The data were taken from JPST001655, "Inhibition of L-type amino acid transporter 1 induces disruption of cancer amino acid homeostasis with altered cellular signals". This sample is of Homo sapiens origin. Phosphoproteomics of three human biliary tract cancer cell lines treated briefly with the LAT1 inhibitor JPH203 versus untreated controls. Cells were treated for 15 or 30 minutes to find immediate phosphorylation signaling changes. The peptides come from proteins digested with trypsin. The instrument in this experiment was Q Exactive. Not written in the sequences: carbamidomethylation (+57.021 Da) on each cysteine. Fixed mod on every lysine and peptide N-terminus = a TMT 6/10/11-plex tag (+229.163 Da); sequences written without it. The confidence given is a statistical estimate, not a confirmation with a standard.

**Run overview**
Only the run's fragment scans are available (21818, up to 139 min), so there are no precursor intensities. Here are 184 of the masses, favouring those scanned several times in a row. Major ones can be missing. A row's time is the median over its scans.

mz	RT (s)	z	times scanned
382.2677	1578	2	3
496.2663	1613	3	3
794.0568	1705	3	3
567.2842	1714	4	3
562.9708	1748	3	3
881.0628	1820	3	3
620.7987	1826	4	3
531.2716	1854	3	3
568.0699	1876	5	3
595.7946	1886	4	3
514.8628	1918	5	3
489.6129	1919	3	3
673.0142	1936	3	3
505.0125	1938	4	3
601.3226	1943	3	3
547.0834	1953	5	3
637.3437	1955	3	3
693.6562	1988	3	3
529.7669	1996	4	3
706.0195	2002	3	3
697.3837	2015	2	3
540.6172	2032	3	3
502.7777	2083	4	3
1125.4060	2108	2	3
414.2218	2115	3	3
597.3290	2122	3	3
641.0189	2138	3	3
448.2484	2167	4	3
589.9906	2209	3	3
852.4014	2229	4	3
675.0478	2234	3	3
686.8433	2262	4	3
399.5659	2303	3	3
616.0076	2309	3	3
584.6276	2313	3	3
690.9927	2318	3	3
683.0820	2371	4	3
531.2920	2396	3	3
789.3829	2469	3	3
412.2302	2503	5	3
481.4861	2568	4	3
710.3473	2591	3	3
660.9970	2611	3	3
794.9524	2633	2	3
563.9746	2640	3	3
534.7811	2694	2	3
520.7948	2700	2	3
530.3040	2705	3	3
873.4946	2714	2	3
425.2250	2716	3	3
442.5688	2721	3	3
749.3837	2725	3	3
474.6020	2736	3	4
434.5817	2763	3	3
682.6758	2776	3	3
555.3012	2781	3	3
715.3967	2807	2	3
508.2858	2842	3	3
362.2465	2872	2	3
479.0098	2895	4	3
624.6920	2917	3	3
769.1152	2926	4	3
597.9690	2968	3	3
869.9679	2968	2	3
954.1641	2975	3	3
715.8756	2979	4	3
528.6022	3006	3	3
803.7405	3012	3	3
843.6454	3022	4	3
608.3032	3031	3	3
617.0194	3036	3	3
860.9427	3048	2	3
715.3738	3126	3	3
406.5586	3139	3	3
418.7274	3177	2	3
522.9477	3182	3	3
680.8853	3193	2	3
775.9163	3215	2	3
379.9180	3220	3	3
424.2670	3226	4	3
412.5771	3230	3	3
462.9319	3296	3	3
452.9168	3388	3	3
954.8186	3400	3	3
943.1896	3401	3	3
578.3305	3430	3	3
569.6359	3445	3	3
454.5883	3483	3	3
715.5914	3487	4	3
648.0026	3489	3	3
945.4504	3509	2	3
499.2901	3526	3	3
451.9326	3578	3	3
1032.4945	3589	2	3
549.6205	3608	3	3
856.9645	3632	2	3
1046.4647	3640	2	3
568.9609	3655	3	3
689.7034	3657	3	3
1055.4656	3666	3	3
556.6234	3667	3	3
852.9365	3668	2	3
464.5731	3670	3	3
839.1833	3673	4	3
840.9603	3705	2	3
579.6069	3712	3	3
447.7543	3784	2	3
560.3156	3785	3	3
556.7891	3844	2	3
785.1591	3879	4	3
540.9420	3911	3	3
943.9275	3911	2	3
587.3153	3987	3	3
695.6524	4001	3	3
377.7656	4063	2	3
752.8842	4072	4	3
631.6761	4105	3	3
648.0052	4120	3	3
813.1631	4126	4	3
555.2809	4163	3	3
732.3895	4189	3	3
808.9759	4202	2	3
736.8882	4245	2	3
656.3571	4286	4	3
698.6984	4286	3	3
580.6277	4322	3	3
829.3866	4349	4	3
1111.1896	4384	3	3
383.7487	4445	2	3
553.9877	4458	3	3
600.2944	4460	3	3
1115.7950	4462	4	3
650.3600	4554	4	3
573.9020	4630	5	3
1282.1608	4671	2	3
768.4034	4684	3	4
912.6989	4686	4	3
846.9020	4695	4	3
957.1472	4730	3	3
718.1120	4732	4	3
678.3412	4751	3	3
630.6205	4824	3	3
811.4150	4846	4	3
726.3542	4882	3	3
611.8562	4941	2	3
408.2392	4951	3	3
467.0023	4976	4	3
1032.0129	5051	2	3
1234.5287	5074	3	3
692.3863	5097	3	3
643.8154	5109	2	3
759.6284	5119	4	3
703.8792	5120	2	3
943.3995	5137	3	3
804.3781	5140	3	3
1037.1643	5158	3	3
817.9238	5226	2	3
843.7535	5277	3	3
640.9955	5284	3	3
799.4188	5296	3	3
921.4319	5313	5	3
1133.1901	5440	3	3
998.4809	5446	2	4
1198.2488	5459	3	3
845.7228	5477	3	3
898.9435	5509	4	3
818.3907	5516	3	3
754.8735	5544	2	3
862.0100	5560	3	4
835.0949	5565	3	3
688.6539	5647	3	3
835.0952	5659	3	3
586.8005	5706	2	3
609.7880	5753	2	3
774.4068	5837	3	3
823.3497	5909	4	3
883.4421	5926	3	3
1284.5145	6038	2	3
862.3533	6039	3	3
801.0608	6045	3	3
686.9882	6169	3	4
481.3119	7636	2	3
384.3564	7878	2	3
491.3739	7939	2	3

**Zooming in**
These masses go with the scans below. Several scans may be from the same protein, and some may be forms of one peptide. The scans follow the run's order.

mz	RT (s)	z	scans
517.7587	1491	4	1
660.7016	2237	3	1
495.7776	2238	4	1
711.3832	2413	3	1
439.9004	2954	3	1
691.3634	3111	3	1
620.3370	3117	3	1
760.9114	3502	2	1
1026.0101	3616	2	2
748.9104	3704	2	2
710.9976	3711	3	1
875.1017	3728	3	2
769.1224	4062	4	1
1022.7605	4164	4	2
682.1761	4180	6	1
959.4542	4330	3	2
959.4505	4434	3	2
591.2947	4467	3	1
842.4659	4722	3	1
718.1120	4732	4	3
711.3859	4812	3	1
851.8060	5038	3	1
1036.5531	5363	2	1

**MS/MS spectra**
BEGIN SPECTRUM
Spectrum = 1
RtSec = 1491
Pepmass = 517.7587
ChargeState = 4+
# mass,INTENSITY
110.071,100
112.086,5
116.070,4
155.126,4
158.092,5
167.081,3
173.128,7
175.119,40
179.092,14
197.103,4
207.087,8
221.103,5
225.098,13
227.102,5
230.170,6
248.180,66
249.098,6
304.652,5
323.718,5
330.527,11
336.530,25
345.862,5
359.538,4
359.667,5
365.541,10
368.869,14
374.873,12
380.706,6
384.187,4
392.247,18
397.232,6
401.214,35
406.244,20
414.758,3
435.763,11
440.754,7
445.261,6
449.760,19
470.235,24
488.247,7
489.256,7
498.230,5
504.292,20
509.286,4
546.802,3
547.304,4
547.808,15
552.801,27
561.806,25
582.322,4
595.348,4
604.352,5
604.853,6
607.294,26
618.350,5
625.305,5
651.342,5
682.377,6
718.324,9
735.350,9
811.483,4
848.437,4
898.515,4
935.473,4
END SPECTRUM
Rank 1: unknown

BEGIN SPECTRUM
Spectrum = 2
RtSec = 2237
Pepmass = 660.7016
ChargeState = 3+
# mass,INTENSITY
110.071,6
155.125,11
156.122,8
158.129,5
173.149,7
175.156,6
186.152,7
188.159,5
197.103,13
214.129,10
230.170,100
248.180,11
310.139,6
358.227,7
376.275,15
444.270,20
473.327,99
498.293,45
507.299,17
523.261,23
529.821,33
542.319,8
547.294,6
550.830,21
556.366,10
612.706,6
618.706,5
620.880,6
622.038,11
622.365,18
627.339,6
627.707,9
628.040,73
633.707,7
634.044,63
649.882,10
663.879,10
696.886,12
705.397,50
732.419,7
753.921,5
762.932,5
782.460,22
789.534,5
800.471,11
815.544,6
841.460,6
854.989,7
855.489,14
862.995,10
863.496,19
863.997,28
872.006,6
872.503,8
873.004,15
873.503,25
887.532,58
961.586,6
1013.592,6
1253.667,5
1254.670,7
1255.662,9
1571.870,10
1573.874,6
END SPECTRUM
Rank 1: QKGDGRPET[Phospho]PK
Confidence: firm, 99%
Assignments: int GR at 214.129, intact tag at 230.170, b1+ at 358.227, y1+ at 376.275, b4++ at 444.270, y2+ at 473.327, y7-H3PO4++ at 498.293, b6-NH3++ at 542.319, b6++ at 550.830, y3-H3PO4+ at 556.366, prec-H3PO4+++ at 628.040, b8++ at 663.879, b9-H3PO4++ at 705.397, b10-H3PO4++ at 753.921, y5-H3PO4+ at 782.460, b4+ at 887.532

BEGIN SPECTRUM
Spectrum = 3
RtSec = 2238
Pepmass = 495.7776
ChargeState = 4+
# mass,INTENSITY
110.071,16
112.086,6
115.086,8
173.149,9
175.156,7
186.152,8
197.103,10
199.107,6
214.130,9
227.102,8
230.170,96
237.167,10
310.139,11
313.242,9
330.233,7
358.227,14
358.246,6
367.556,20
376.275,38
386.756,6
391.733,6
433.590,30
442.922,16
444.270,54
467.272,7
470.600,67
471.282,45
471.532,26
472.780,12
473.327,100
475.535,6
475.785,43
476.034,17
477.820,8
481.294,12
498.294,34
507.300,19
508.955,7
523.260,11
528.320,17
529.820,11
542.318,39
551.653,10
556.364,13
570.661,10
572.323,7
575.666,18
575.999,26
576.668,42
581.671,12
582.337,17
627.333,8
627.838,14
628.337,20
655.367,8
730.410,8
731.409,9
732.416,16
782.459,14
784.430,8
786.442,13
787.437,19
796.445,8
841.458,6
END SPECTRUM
The same neutral mass as scan 2, in a different charge state and at about the same time. Recurring here: scan 2's b1+, b4++, y1+ and y2+.
Rank 1: QKGDGRPET[Phospho]PK
Confidence: firm, 99%
Assignments: R-NH3 immonium at 112.086, intact tag at 230.170, y2++ at 237.167, a1+ at 330.233, b1+ at 358.227, b2++ at 358.246, b6+++ at 367.556, y1+ at 376.275, b3++ at 386.756, y5-H3PO4++ at 391.733, b8+++ at 442.922, b4++ at 444.270, prec-H3PO4++++ at 471.282, prec-H3PO4++++ isotope at 471.532, b5++ at 472.780, y2+ at 473.327, y7-H3PO4++ at 498.294, b6-NH3++ at 542.318, y3-H3PO4+ at 556.364, b8-NH3++ at 655.367, y5-H3PO4+ at 782.459

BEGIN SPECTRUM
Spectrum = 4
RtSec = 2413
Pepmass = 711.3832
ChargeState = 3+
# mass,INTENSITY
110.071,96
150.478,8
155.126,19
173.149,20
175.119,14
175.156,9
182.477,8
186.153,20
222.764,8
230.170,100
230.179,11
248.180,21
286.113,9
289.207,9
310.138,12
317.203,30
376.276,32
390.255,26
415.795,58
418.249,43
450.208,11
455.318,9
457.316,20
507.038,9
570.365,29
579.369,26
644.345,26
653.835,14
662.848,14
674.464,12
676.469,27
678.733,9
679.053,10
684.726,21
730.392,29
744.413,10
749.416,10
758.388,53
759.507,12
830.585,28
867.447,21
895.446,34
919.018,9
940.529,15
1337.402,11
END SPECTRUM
Rank 1: STPENHPET[Phospho]PKK
Confidence: firm, 99%
Assignments: H immonium at 110.071, intact tag at 230.170, a1+ at 289.207, b1+ at 317.203, y1+ at 376.276, a2+ at 390.255, y3++ at 415.795, b2+ at 418.249, int PK at 455.318, y4-H3PO4++ at 457.316, y6-H3PO4++ at 570.365, b4+ at 644.345, a5+ at 730.392, b5+ at 758.388, y3+ at 830.585, a6+ at 867.447, b6+ at 895.446

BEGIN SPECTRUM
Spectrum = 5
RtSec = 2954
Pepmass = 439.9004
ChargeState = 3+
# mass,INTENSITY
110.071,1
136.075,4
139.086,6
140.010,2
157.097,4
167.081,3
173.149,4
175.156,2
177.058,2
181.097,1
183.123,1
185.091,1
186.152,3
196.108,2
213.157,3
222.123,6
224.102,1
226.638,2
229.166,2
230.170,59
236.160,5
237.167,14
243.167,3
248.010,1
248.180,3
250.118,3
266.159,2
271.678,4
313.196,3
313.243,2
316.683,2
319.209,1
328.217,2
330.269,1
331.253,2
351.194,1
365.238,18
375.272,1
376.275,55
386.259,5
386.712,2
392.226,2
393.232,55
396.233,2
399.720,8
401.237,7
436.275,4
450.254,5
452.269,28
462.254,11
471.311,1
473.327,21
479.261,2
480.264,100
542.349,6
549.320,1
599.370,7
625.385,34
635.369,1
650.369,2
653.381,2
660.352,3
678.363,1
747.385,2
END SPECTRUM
Rank 1: YSPTS[Phospho]PK
Confidence: firm, 99%
Assignments: Y immonium at 136.075, int SP-CO at 157.097, int SP-H2O at 167.081, int SP at 185.091, intact tag at 230.170, y2++ at 237.167, y3-H3PO4++ at 271.678, a1+ at 365.238, y1+ at 376.275, b1+ at 393.232, a2+ at 452.269, b2-H2O+ at 462.254, y2+ at 473.327, b2+ at 480.264, y3-H3PO4+ at 542.349, a3+ at 549.320, a4+ at 650.369, b4-H2O+ at 660.352, b4+ at 678.363, b5-H3PO4+ at 747.385

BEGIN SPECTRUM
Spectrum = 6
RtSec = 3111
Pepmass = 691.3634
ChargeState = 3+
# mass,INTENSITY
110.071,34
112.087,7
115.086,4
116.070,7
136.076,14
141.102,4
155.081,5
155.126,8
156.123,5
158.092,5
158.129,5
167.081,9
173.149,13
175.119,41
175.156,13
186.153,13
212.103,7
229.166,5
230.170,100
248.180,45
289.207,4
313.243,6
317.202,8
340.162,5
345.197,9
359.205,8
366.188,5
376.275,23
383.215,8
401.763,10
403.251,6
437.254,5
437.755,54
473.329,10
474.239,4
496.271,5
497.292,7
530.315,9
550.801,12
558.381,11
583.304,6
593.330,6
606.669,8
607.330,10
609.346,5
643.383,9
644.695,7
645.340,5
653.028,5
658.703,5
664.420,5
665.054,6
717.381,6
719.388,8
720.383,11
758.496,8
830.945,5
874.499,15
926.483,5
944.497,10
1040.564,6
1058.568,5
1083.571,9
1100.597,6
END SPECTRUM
Rank 1: DGKDPNQFTIS[Phospho]RR
Confidence: speculative, 25%
Alternative assignments: DGKDPNQFT[Phospho]ISRR (speculative, 20%)
Too few site-determining ions to place the modification firmly.
Assignments, assuming the first: R-NH3 immonium at 112.087, y1-NH3+ at 158.092, y1+ at 175.119, intact tag at 230.170, a1+ at 317.202, int PNQ at 340.162, b1+ at 345.197, b4++ at 437.755, int GKD at 530.315, y9-H3PO4++ at 550.801, b7++ at 607.330, prec-H3PO4+++ at 658.703, b4+ at 874.499, y9-H3PO4+ at 1100.597

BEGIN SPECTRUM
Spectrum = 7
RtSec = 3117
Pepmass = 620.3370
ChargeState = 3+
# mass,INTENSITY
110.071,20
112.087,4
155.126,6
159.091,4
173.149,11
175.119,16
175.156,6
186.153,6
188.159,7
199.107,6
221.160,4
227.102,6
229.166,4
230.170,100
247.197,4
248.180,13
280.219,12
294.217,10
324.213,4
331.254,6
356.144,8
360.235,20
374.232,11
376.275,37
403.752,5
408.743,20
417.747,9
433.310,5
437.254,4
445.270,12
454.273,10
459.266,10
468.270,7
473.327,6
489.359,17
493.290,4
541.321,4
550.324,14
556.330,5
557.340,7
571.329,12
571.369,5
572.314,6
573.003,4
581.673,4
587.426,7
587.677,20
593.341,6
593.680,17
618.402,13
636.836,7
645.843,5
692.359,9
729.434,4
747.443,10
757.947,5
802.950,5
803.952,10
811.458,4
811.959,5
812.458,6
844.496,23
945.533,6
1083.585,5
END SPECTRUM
Rank 1: KCS[Phospho]TPEEIK
Confidence: fair, 75%
Alternative assignments: KCST[Phospho]PEEIK (speculative, 20%)
Too few site-determining ions to place the modification firmly.
Assignments, assuming the first: intact tag at 230.170, b1++ at 294.217, int PEE at 356.144, b2++ at 374.232, y1+ at 376.275, b3-H3PO4++ at 408.743, b4-H3PO4++ at 459.266, y2+ at 489.359, b6-H3PO4++ at 572.314, b1+ at 587.426, prec-H3PO4+++ at 587.677, y3+ at 618.402, b7-H3PO4++ at 636.836, y4-H2O+ at 729.434, y4+ at 747.443, y5+ at 844.496

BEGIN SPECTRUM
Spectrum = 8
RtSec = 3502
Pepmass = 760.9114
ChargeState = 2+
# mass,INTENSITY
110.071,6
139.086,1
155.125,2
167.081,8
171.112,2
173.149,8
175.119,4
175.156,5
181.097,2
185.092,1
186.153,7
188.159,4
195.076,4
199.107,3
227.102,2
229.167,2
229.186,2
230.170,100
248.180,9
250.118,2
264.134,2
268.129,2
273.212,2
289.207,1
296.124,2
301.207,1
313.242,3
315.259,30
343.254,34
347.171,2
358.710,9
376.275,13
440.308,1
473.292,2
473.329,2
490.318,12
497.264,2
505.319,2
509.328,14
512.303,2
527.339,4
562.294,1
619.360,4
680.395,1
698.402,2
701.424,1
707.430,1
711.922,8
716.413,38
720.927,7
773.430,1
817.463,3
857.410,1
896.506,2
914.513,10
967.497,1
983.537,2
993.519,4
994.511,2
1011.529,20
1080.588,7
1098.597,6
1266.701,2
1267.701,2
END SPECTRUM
Rank 1: LPS[Phospho]PTPENK
Confidence: firm, 99%
Assignments: int PT-CO at 171.112, int PT-H2O at 181.097, int PT at 199.107, int PE at 227.102, intact tag at 230.170, a1+ at 315.259, b1+ at 343.254, y4++ at 358.710, y1+ at 376.275, b2+ at 440.308, y2-NH3+ at 473.292, y2+ at 490.318, b3-H3PO4+ at 509.328, y3+ at 619.360, y4-H2O+ at 698.402, b5-H3PO4+ at 707.430, prec-H3PO4++ at 711.922, y4+ at 716.413, y5+ at 817.463, y6-H2O+ at 896.506, y6+ at 914.513, y7-H3PO4+ at 983.537, y8-H3PO4+ at 1080.588

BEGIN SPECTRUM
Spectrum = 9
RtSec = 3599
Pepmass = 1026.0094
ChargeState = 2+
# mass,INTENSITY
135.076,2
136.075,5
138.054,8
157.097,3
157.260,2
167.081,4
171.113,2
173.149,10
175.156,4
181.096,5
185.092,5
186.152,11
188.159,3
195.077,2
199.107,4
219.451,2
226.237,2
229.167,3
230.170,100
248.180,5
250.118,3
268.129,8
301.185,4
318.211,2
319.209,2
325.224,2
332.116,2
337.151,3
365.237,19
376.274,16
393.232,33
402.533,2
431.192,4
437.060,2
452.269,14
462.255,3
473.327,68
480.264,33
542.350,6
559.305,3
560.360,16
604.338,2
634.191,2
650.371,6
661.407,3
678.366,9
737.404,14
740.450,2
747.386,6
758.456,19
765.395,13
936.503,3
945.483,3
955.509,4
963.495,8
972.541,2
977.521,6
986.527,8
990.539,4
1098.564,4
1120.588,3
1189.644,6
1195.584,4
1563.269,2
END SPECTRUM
Relative to scan 5, this peptide measures about 733.32 Da heavier. Shared peaks include that scan's b1+, b2+, b4+, y1+ and y2+.
Rank 1: YSPTSPTYS[Phospho]PTSPK
Confidence: firm, 99%
Assignments: Y immonium at 136.075, int SP-CO at 157.097, int SP-H2O at 167.081, int PT-CO at 171.113, int PT-H2O at 181.096, int SP at 185.092, int PT at 199.107, intact tag at 230.170, a1+ at 365.237, y1+ at 376.274, b1+ at 393.232, a2+ at 452.269, b2-H2O+ at 462.255, y2+ at 473.327, b2+ at 480.264, y3-H2O+ at 542.350, b3-H2O+ at 559.305, y3+ at 560.360, a4+ at 650.371, y4+ at 661.407, b4+ at 678.366, a5+ at 737.404, y5-H2O+ at 740.450, b5-H2O+ at 747.386, y5+ at 758.456, b5+ at 765.395, b7-H2O+ at 945.483, b7+ at 963.495, y7-H3PO4+ at 990.539, b9-H3PO4+ at 1195.584

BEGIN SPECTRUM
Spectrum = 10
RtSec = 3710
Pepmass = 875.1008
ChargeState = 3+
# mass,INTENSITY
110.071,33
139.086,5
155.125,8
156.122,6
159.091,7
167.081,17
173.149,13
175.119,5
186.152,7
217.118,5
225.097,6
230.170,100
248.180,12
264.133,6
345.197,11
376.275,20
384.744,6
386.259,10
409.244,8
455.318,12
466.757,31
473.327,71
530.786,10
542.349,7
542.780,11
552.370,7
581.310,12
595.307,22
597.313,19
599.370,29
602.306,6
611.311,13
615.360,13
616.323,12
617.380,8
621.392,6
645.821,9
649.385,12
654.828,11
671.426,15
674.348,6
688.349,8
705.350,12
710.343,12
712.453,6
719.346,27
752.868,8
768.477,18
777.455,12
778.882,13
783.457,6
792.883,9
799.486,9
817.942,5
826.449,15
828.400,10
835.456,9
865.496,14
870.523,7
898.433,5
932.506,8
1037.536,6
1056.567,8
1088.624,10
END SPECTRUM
Rank 1: DKDDQEWESPS[Phospho]PPKPT
Confidence: tentative, 60%
Alternative assignments: DKDDQEWES[Phospho]PSPPKPT (speculative, 35%)
Too few site-determining ions to place the modification firmly.
Assignments, assuming the first: W immonium at 159.091, y2+ at 217.118, intact tag at 230.170, b1+ at 345.197, y5++ at 384.744, b3++ at 409.244, b4++ at 466.757, b5++ at 530.786, b6++ at 595.307, y4+ at 671.426, b7++ at 688.349, b8++ at 752.868, y5+ at 768.477, b4+ at 932.506

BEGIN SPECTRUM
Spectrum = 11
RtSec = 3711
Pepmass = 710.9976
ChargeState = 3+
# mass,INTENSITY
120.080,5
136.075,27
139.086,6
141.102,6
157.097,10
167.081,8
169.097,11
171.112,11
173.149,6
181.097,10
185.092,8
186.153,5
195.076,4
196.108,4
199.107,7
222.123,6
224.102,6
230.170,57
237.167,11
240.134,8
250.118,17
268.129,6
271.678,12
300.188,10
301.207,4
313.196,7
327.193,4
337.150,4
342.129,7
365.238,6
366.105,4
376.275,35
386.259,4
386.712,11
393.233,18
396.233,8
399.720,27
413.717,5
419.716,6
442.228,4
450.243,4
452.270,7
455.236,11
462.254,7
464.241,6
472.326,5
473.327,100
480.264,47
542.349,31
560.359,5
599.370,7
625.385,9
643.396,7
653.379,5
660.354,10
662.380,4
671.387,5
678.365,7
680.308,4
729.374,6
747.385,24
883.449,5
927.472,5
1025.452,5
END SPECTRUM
Against scan 9, this peptide measures about 79.97 Da heavier. The peaks in common include that scan's b1+, b2+, b4+, y1+ and y2+.
Rank 1: YSPTS[Phospho]PTYSPTS[Phospho]PK
Confidence: fair, 70%
Alternative assignments: YSPTS[Phospho]PTYSPT[Phospho]SPK (speculative, 10%); YSPTSPTYS[Phospho]PTS[Phospho]PK (speculative, 5%)
Too few site-determining ions to place the modification firmly.
Assignments, assuming the first: Y immonium at 136.075, int SP-CO at 157.097, int SP-H2O at 167.081, int PT-CO at 171.112, int PT-H2O at 181.097, int SP at 185.092, int PT at 199.107, intact tag at 230.170, y2++ at 237.167, y3-H3PO4++ at 271.678, a1+ at 365.238, int PTS[Phospho] at 366.105, y1+ at 376.275, b1+ at 393.233, y5++ at 419.716, a2+ at 452.270, b2-H2O+ at 462.254, y2+ at 473.327, b2+ at 480.264, y3-H3PO4+ at 542.349, y4-H3PO4+ at 643.396, b4-H2O+ at 660.354, b4+ at 678.365, b5-H3PO4+ at 747.385, b7-H2O+ at 1025.452

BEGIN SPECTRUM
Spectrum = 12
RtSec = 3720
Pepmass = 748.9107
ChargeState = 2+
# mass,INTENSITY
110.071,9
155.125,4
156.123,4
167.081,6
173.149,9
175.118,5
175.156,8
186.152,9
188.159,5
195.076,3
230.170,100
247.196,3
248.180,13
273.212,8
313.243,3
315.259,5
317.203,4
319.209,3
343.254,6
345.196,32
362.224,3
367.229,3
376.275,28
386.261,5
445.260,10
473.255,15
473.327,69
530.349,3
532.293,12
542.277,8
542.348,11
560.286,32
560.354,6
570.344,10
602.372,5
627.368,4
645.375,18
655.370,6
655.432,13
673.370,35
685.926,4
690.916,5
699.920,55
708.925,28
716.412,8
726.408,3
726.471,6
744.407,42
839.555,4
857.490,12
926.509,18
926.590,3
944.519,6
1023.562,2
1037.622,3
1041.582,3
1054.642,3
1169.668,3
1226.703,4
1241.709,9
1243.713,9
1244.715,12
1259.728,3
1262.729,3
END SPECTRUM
Rank 1: DQSLALS[Phospho]PK
Confidence: firm, 99%
Assignments: intact tag at 230.170, a1+ at 317.203, b1+ at 345.196, y1+ at 376.275, a2+ at 445.260, b2+ at 473.255, y2+ at 473.327, a3+ at 532.293, b3-H2O+ at 542.277, y3-H3PO4+ at 542.348, b3+ at 560.286, a4+ at 645.375, y4-H3PO4+ at 655.432, b4+ at 673.370, prec-H3PO4++ at 699.920, a5+ at 716.412, y5-H3PO4+ at 726.471, b5+ at 744.407, y6-H3PO4+ at 839.555, b6+ at 857.490, b7-H3PO4+ at 926.509, y7-H3PO4+ at 926.590, b8-H3PO4+ at 1023.562, y8-H3PO4+ at 1054.642

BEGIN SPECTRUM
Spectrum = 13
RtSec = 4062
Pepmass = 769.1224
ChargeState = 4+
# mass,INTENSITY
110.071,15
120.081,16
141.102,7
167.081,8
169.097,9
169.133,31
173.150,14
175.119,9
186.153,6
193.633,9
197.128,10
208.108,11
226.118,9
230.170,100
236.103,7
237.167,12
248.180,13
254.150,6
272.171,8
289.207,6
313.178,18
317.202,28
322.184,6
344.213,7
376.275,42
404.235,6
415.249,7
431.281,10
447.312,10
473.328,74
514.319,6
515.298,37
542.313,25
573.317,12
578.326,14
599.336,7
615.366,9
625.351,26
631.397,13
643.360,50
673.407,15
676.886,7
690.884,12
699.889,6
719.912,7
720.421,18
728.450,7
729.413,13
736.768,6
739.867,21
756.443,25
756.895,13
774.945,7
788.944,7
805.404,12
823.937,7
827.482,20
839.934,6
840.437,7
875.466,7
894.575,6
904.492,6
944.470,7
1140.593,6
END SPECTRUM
Rank 1: NAASFPLRS[Phospho]PQPVCS[Phospho]PAGSEGTPK
Confidence: good, 90%
Assignments: F immonium at 120.081, int PAG at 226.118, intact tag at 230.170, y2++ at 237.167, b1+ at 344.213, y1+ at 376.275, b2+ at 415.249, y2+ at 473.328, b4+ at 573.317, b9-H3PO4++ at 578.326, y4+ at 631.397, b11-H3PO4++ at 690.884, b11++ at 739.867, b13-H3PO4++ at 788.944, y7+ at 904.492

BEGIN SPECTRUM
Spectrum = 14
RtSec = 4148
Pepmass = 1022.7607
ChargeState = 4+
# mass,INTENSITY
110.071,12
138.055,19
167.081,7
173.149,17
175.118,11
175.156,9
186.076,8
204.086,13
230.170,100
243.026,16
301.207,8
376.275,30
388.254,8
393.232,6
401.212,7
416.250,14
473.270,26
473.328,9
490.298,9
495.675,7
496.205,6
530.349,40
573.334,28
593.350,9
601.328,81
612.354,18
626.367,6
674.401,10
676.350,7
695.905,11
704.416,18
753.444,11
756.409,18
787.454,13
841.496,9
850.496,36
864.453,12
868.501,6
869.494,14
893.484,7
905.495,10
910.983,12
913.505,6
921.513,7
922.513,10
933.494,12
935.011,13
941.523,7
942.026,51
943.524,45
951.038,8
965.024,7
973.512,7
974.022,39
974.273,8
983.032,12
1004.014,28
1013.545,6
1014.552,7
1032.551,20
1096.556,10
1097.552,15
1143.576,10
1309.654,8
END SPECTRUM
Rank 1: WGQPPS[Phospho]PTPVPRPPDADPNTPS[Phospho]PKPLEGRPER
Confidence: fair, 65%
Alternative assignments: WGQPPSPT[Phospho]PVPRPPDADPNTPS[Phospho]PKPLEGRPER (speculative, 20%)
Too few site-determining ions to place the modification firmly.
Assignments, assuming the first: y1+ at 175.118, intact tag at 230.170, a1+ at 388.254, y3+ at 401.212, b1+ at 416.250, b2+ at 473.270, int PPDAD at 496.205, a3+ at 573.334, b3+ at 601.328, y10-NH3++ at 695.905, y10++ at 704.416, y12-H3PO4++ at 787.454, b6-H3PO4+ at 864.453, b15-H3PO4++ at 910.983, y15-H3PO4++ at 943.524, b17-H3PO4++ at 1004.014, y21-NH3++ at 1309.654

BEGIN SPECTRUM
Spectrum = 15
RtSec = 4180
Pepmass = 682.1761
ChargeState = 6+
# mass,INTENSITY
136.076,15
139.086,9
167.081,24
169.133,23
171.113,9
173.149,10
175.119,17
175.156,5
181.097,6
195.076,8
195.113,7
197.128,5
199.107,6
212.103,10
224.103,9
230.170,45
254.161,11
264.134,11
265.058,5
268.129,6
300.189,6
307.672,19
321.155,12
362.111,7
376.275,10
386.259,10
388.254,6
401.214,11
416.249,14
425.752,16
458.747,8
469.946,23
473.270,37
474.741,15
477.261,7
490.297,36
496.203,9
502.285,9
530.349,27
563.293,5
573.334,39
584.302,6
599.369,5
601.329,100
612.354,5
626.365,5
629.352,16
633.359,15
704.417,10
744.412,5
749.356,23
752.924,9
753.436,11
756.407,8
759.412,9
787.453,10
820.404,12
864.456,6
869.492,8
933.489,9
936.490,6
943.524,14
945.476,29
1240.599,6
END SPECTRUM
Rank 1: WGQPPS[Phospho]PTPVPRPPDADPNTPS[Phospho]PKPLEGRPER
Confidence: fair, 65%
Alternative assignments: WGQPPSPT[Phospho]PVPRPPDADPNTPS[Phospho]PKPLEGRPER (speculative, 15%)
Too few site-determining ions to place the modification firmly.
Assignments, assuming the first: y1+ at 175.119, intact tag at 230.170, y5++ at 307.672, int PPS[Phospho] at 362.111, a1+ at 388.254, y3+ at 401.214, b1+ at 416.249, y10+++ at 469.946, b2+ at 473.270, y8++ at 477.261, int PPDAD at 496.203, int PRPPD at 563.293, a3+ at 573.334, b3-NH3+ at 584.302, b3+ at 601.329, y10++ at 704.417, y12-H3PO4++ at 787.453, b6-H3PO4+ at 864.456, y8-NH3+ at 936.490, y15-H3PO4++ at 943.524

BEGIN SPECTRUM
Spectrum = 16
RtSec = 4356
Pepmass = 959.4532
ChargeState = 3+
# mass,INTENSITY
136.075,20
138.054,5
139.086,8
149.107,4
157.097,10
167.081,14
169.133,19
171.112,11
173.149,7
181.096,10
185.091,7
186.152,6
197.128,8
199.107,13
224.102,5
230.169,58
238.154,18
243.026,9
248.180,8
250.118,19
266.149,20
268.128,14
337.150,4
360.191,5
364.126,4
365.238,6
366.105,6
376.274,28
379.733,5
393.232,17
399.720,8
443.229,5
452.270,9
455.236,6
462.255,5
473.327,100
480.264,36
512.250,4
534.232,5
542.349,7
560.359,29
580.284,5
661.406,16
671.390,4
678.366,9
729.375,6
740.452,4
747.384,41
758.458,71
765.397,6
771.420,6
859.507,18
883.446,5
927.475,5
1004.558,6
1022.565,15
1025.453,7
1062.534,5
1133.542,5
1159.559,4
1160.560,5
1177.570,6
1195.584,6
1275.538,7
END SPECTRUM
Rank 1: YSPTS[Phospho]PTYSPTS[Phospho]PVYTPTSPK
Confidence: tentative, 45%
Alternative assignments: YSPTS[Phospho]PTYS[Phospho]PTSPVYTPTSPK (speculative, 15%); YSPTSPT[Phospho]YSPTS[Phospho]PVYTPTSPK (speculative, 10%); YSPTS[Phospho]PTYSPT[Phospho]SPVYTPTSPK (speculative, 5%)
Too few site-determining ions to place the modification firmly.
Assignments, assuming the first: Y immonium at 136.075, int SP-CO at 157.097, int SP-H2O at 167.081, int PV-CO at 169.133, int PT-CO at 171.112, int PT-H2O at 181.096, int SP at 185.091, int PV at 197.128, int PT at 199.107, intact tag at 230.169, int PVY at 360.191, int S[Phospho]PV at 364.126, a1+ at 365.238, int PTS[Phospho] at 366.105, y1+ at 376.274, y5++ at 379.733, b1+ at 393.232, a2+ at 452.270, b2-H2O+ at 462.255, y2+ at 473.327, b2+ at 480.264, y3-H2O+ at 542.349, y3+ at 560.359, y4+ at 661.406, b4+ at 678.366, y5-H2O+ at 740.452, b5-H3PO4+ at 747.384, y5+ at 758.458, y6+ at 859.507, y7-H2O+ at 1004.558, y7+ at 1022.565, b7-H2O+ at 1025.453, b9-H3PO4+ at 1195.584, b9-H2O+ at 1275.538

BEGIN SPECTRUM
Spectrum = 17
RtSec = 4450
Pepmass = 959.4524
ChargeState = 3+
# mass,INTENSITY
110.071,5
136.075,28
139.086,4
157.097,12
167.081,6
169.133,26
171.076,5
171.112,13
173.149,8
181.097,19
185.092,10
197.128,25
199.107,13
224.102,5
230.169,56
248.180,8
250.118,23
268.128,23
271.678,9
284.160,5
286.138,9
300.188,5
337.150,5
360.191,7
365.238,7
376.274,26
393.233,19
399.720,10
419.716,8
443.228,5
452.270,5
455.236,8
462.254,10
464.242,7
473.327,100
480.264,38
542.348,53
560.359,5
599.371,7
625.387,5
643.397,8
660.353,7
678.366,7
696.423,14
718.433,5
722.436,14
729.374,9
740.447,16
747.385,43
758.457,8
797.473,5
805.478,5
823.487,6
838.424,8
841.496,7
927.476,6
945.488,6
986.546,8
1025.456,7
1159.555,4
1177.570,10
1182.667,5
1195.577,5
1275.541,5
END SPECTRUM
Rank 1: YSPTS[Phospho]PTYSPTSPVYTPTS[Phospho]PK
Confidence: good, 90%
Alternative assignments: YSPTS[Phospho]PTYSPTSPVYTPT[Phospho]SPK (speculative, 5%)
Too few site-determining ions to place the modification firmly.
Assignments, assuming the first: Y immonium at 136.075, int SP-CO at 157.097, int SP-H2O at 167.081, int PV-CO at 169.133, int PT-CO at 171.112, int PT-H2O at 181.097, int SP at 185.092, int PV at 197.128, int PT at 199.107, intact tag at 230.169, int SPT-H2O at 268.128, y3-H3PO4++ at 271.678, int SPV at 284.160, int SPT at 286.138, int PVY at 360.191, a1+ at 365.238, y1+ at 376.274, b1+ at 393.233, y5++ at 419.716, a2+ at 452.270, b2-H2O+ at 462.254, y2+ at 473.327, b2+ at 480.264, y3-H3PO4+ at 542.348, y4-H3PO4+ at 643.397, b4-H2O+ at 660.353, b4+ at 678.366, y5-H3PO4+ at 740.447, b5-H3PO4+ at 747.385, y5+ at 838.424, y6-H3PO4+ at 841.496, b7-H3PO4+ at 945.488, b7-H2O+ at 1025.456, b9-H3PO4+ at 1195.577, b9-H2O+ at 1275.541

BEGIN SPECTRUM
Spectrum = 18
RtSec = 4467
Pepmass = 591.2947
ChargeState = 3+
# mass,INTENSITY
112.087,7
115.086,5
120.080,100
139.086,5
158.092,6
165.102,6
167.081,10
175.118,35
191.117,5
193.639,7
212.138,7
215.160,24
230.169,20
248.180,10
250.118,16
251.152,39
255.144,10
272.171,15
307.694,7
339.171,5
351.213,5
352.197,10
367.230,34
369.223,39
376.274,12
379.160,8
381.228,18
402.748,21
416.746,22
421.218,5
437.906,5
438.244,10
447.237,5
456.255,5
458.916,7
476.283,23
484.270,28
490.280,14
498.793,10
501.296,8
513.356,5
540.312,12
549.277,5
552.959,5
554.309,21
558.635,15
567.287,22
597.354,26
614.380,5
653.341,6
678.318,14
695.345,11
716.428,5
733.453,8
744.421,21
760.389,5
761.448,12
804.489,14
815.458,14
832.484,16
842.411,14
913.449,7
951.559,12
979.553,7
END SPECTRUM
Rank 1: RDLFAFQES[Phospho]PPR
Confidence: firm, 99%
Assignments: R-NH3 immonium at 112.087, F immonium at 120.080, y1-NH3+ at 158.092, y1+ at 175.118, b1++ at 193.639, intact tag at 230.169, b2++ at 251.152, y2-NH3+ at 255.144, y2+ at 272.171, b3++ at 307.694, y3-H2O+ at 351.213, y3-NH3+ at 352.197, y3+ at 369.223, b4++ at 381.228, b5++ at 416.746, y4-H3PO4+ at 438.244, b2-NH3+ at 484.270, b6++ at 490.280, b2+ at 501.296, b7++ at 554.309, prec-H3PO4+++ at 558.635, y5-H3PO4+ at 567.287, b3-NH3+ at 597.354, b3+ at 614.380, b9-H3PO4++ at 653.341, y6-H3PO4+ at 695.345, a4+ at 733.453, b4-NH3+ at 744.421, b4+ at 761.448, a5+ at 804.489, b5-NH3+ at 815.458, b5+ at 832.484, y7-H3PO4+ at 842.411, y8-H3PO4+ at 913.449, a6+ at 951.559, b6+ at 979.553

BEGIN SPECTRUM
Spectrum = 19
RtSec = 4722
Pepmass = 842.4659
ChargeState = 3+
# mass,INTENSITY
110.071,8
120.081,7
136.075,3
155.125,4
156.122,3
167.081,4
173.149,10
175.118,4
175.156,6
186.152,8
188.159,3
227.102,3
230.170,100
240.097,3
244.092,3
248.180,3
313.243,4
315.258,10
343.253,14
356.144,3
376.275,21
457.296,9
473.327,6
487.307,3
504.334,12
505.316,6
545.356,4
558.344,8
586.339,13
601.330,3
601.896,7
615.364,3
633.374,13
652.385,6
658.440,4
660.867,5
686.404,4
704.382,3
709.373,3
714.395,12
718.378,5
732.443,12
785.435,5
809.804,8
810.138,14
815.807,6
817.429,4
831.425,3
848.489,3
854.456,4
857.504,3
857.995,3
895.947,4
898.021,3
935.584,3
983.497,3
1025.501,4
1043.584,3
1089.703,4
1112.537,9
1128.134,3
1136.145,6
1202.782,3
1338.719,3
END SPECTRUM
Rank 1: LNEQAS[Phospho]EEILKVEQK
Confidence: firm, 99%
Assignments: intact tag at 230.170, int NE at 244.092, a1+ at 315.258, b1+ at 343.253, y1+ at 376.275, b2+ at 457.296, y2-NH3+ at 487.307, y2+ at 504.334, y5++ at 545.356, a3+ at 558.344, b3+ at 586.339, y6++ at 601.896, y3-H2O+ at 615.364, y3+ at 633.374, y7++ at 658.440, a4+ at 686.404, b4+ at 714.395, y4+ at 732.443, b5+ at 785.435, prec-H3PO4+++ at 809.804, prec-H3PO4+++ isotope at 810.138, b11-H3PO4++ at 848.489, b6-H3PO4+ at 854.456, y11-H3PO4++ at 857.504, b12-H3PO4++ at 898.021, b7-H3PO4+ at 983.497, y5+ at 1089.703, b8-H3PO4+ at 1112.537, y6+ at 1202.782, b10-H3PO4+ at 1338.719

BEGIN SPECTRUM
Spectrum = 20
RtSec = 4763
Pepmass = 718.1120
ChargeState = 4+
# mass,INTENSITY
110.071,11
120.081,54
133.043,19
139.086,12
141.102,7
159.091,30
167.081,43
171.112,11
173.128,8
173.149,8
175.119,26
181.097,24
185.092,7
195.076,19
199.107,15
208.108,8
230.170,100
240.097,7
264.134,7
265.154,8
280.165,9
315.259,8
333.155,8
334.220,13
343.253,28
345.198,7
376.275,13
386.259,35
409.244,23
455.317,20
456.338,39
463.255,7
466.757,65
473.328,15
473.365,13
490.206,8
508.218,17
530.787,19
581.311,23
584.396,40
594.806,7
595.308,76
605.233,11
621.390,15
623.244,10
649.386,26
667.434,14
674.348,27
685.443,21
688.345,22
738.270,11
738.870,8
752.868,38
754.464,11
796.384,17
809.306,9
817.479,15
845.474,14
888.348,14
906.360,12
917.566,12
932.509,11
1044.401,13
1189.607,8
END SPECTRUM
Rank 1: DKDDQEWESPS[Phospho]PPKPTVF
Confidence: good, 90%
Alternative assignments: DKDDQEWES[Phospho]PSPPKPTVF (speculative, 5%)
Too few site-determining ions to place the modification firmly.
Assignments, assuming the first: F immonium at 120.081, W immonium at 159.091, intact tag at 230.170, y2+ at 265.154, b1+ at 345.198, b3++ at 409.244, y4+ at 463.255, b4++ at 466.757, b5++ at 530.787, b6++ at 595.308, y10-H2O++ at 674.348, b7++ at 688.345, y11-H2O++ at 738.870, b8++ at 752.868, b9++ at 796.384, b3+ at 817.479, y6+ at 917.566, b4+ at 932.509, b6+ at 1189.607

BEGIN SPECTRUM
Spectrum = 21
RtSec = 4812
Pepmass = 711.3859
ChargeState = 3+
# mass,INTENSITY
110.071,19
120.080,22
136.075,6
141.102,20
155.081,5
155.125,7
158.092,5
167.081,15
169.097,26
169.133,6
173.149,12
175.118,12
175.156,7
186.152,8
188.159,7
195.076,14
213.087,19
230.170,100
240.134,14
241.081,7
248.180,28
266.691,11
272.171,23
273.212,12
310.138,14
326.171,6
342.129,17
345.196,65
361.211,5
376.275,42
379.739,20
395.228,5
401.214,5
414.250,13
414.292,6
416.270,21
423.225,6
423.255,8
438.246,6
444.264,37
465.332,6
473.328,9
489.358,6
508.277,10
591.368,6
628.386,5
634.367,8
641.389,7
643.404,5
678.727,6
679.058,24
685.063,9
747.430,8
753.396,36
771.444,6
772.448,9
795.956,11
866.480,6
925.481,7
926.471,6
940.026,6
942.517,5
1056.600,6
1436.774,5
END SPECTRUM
Rank 1: DVPPDILLDS[Phospho]PERK
Confidence: firm, 99%
Assignments: intact tag at 230.170, y2++ at 266.691, int PPD at 310.138, int PDI at 326.171, b1+ at 345.196, y1+ at 376.275, y4++ at 379.739, y5-H3PO4++ at 414.250, a2+ at 416.270, int PPDI at 423.225, b2+ at 444.264, y9-H3PO4++ at 641.389, y3-H2O+ at 643.404, prec-H3PO4+++ at 678.727, y11-H3PO4++ at 747.430, b5+ at 753.396, y12-H3PO4++ at 795.956, b6+ at 866.480, y6-H3PO4+ at 942.517

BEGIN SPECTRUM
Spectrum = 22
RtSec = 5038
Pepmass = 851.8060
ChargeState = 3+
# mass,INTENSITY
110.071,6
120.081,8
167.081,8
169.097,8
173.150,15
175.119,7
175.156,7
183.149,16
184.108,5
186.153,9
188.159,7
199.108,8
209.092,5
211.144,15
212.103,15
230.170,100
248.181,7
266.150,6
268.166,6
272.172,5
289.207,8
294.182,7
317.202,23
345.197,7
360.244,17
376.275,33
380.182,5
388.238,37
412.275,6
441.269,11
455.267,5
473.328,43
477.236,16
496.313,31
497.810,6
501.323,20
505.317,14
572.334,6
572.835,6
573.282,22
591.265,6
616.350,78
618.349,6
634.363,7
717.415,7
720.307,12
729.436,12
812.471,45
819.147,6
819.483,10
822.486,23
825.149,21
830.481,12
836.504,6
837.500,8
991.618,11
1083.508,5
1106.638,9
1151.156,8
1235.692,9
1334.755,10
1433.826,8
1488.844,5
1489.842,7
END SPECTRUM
Rank 1: SAIDLT[Phospho]PIVVEDKEEK
Confidence: firm, 99%
Assignments: int PI-CO at 183.149, int PI at 211.144, intact tag at 230.170, a1+ at 289.207, b1+ at 317.202, a2+ at 360.244, y1+ at 376.275, b2+ at 388.238, int IVVE at 441.269, a3+ at 473.328, y4++ at 496.313, b3+ at 501.323, y2+ at 505.317, b4+ at 616.350, y6++ at 618.349, y3+ at 634.363, y8++ at 717.415, b5+ at 729.436, b6-H3PO4+ at 812.471, prec-H3PO4+++ at 819.147, prec-H3PO4+++ isotope at 819.483, y10++ at 822.486, y4+ at 991.618, y5+ at 1106.638, y6+ at 1235.692, y7+ at 1334.755, y8+ at 1433.826

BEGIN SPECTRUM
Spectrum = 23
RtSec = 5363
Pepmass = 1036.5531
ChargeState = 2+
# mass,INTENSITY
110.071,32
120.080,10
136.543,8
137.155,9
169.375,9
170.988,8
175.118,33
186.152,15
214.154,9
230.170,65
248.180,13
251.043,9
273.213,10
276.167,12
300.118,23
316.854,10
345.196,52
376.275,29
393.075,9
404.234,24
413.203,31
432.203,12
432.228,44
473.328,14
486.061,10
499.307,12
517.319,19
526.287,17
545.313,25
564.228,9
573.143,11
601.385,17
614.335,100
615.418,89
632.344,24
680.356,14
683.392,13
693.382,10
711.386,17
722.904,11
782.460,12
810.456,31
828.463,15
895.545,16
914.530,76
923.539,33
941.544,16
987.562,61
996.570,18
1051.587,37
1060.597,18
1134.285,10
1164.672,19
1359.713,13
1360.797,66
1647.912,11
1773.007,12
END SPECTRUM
Rank 1: DSLS[Phospho]PVLHPSDLILTR
Confidence: firm, 99%
Assignments: H immonium at 110.071, y1+ at 175.118, intact tag at 230.170, y2+ at 276.167, int PSD at 300.118, b1+ at 345.196, a2+ at 404.234, int PSDL at 413.203, b2+ at 432.228, a3+ at 517.319, int PSDLI at 526.287, b3+ at 545.313, b4-H3PO4+ at 614.335, y5+ at 615.418, b11-H3PO4++ at 680.356, b5-H3PO4+ at 711.386, b6-H3PO4+ at 810.456, y8+ at 914.530, b7-H3PO4+ at 923.539, prec-H3PO4++ at 987.562, y9+ at 1051.587, b8-H3PO4+ at 1060.597, y10+ at 1164.672, b11-H3PO4+ at 1359.713, y12+ at 1360.797

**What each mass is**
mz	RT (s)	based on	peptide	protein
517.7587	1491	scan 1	unlabelled	-
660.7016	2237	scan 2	QKGDGRPET[Phospho]PK	NIPBL
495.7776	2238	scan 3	QKGDGRPET[Phospho]PK	NIPBL
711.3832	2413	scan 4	STPENHPET[Phospho]PKK	NIPBL
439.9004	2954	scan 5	YSPTS[Phospho]PK	POLR2A
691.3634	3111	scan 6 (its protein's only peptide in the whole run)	DGKDPNQFTIS[Phospho]RR (only a guess)	TGIF1 (or a close relative), if the peptide is right (rests on one peptide)
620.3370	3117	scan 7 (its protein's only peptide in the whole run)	KCS[Phospho]TPEEIK (site uncertain)	DSTN (rests on one peptide)
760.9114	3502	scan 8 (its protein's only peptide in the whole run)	LPS[Phospho]PTPENK	DAB2IP (rests on one peptide)
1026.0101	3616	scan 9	YSPTSPTYS[Phospho]PTSPK	POLR2A
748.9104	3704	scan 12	DQSLALS[Phospho]PK	NEK4
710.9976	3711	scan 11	YSPTS[Phospho]PTYSPTS[Phospho]PK (site uncertain)	POLR2A
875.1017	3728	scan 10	DKDDQEWESPS[Phospho]PPKPT (site uncertain)	DAP
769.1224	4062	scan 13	NAASFPLRS[Phospho]PQPVCS[Phospho]PAGSEGTPK	NIPBL
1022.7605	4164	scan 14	WGQPPS[Phospho]PTPVPRPPDADPNTPS[Phospho]PKPLEGRPER (site uncertain)	CHD4
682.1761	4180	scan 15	WGQPPS[Phospho]PTPVPRPPDADPNTPS[Phospho]PKPLEGRPER (site uncertain)	CHD4
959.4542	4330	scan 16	YSPTS[Phospho]PTYSPTS[Phospho]PVYTPTSPK (only a guess)	POLR2A, if the peptide is right
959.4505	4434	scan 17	YSPTS[Phospho]PTYSPTSPVYTPTS[Phospho]PK (site uncertain)	POLR2A
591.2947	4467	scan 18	RDLFAFQES[Phospho]PPR	NEK4
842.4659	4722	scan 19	LNEQAS[Phospho]EEILKVEQK	SET
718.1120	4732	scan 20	DKDDQEWESPS[Phospho]PPKPTVF (site uncertain)	DAP
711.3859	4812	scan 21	DVPPDILLDS[Phospho]PERK	NIPBL
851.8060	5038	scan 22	SAIDLT[Phospho]PIVVEDKEEK	CHD4
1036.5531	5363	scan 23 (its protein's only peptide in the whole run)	DSLS[Phospho]PVLHPSDLILTR	GPN1 (rests on one peptide)

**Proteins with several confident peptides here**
- Scans 2, 3, 4, 13 and 21: 4 peptides of Nipped-B-like protein (NIPBL, Q6KC79). These scans cover residues 266-289, 309-322, 591-602 and 727-737 of its 2804 residues.
- Scans 5, 9, 11 and 17: 3 peptides of DNA-directed RNA polymerase II subunit RPB1 (POLR2A, P24928). These scans cover residues 1860-1866 and 1888-1922 of its 1970 residues. Scan 16 may belong here too.
- Scans 10 and 20: 2 peptides of Death-associated protein 1 (DAP, P51397). These scans cover residues 41-58 of its 102 residues.
- Scans 12 and 18: 2 peptides of Serine/threonine-protein kinase Nek4 (NEK4, P51957). These scans cover residues 455-463 and 555-566 of its 841 residues.
- Scans 14, 15 and 22: 2 peptides of Chromodomain-helicase-DNA-binding protein 4 (CHD4, Q14839). These scans cover residues 510-541 and 1648-1663 of its 1912 residues.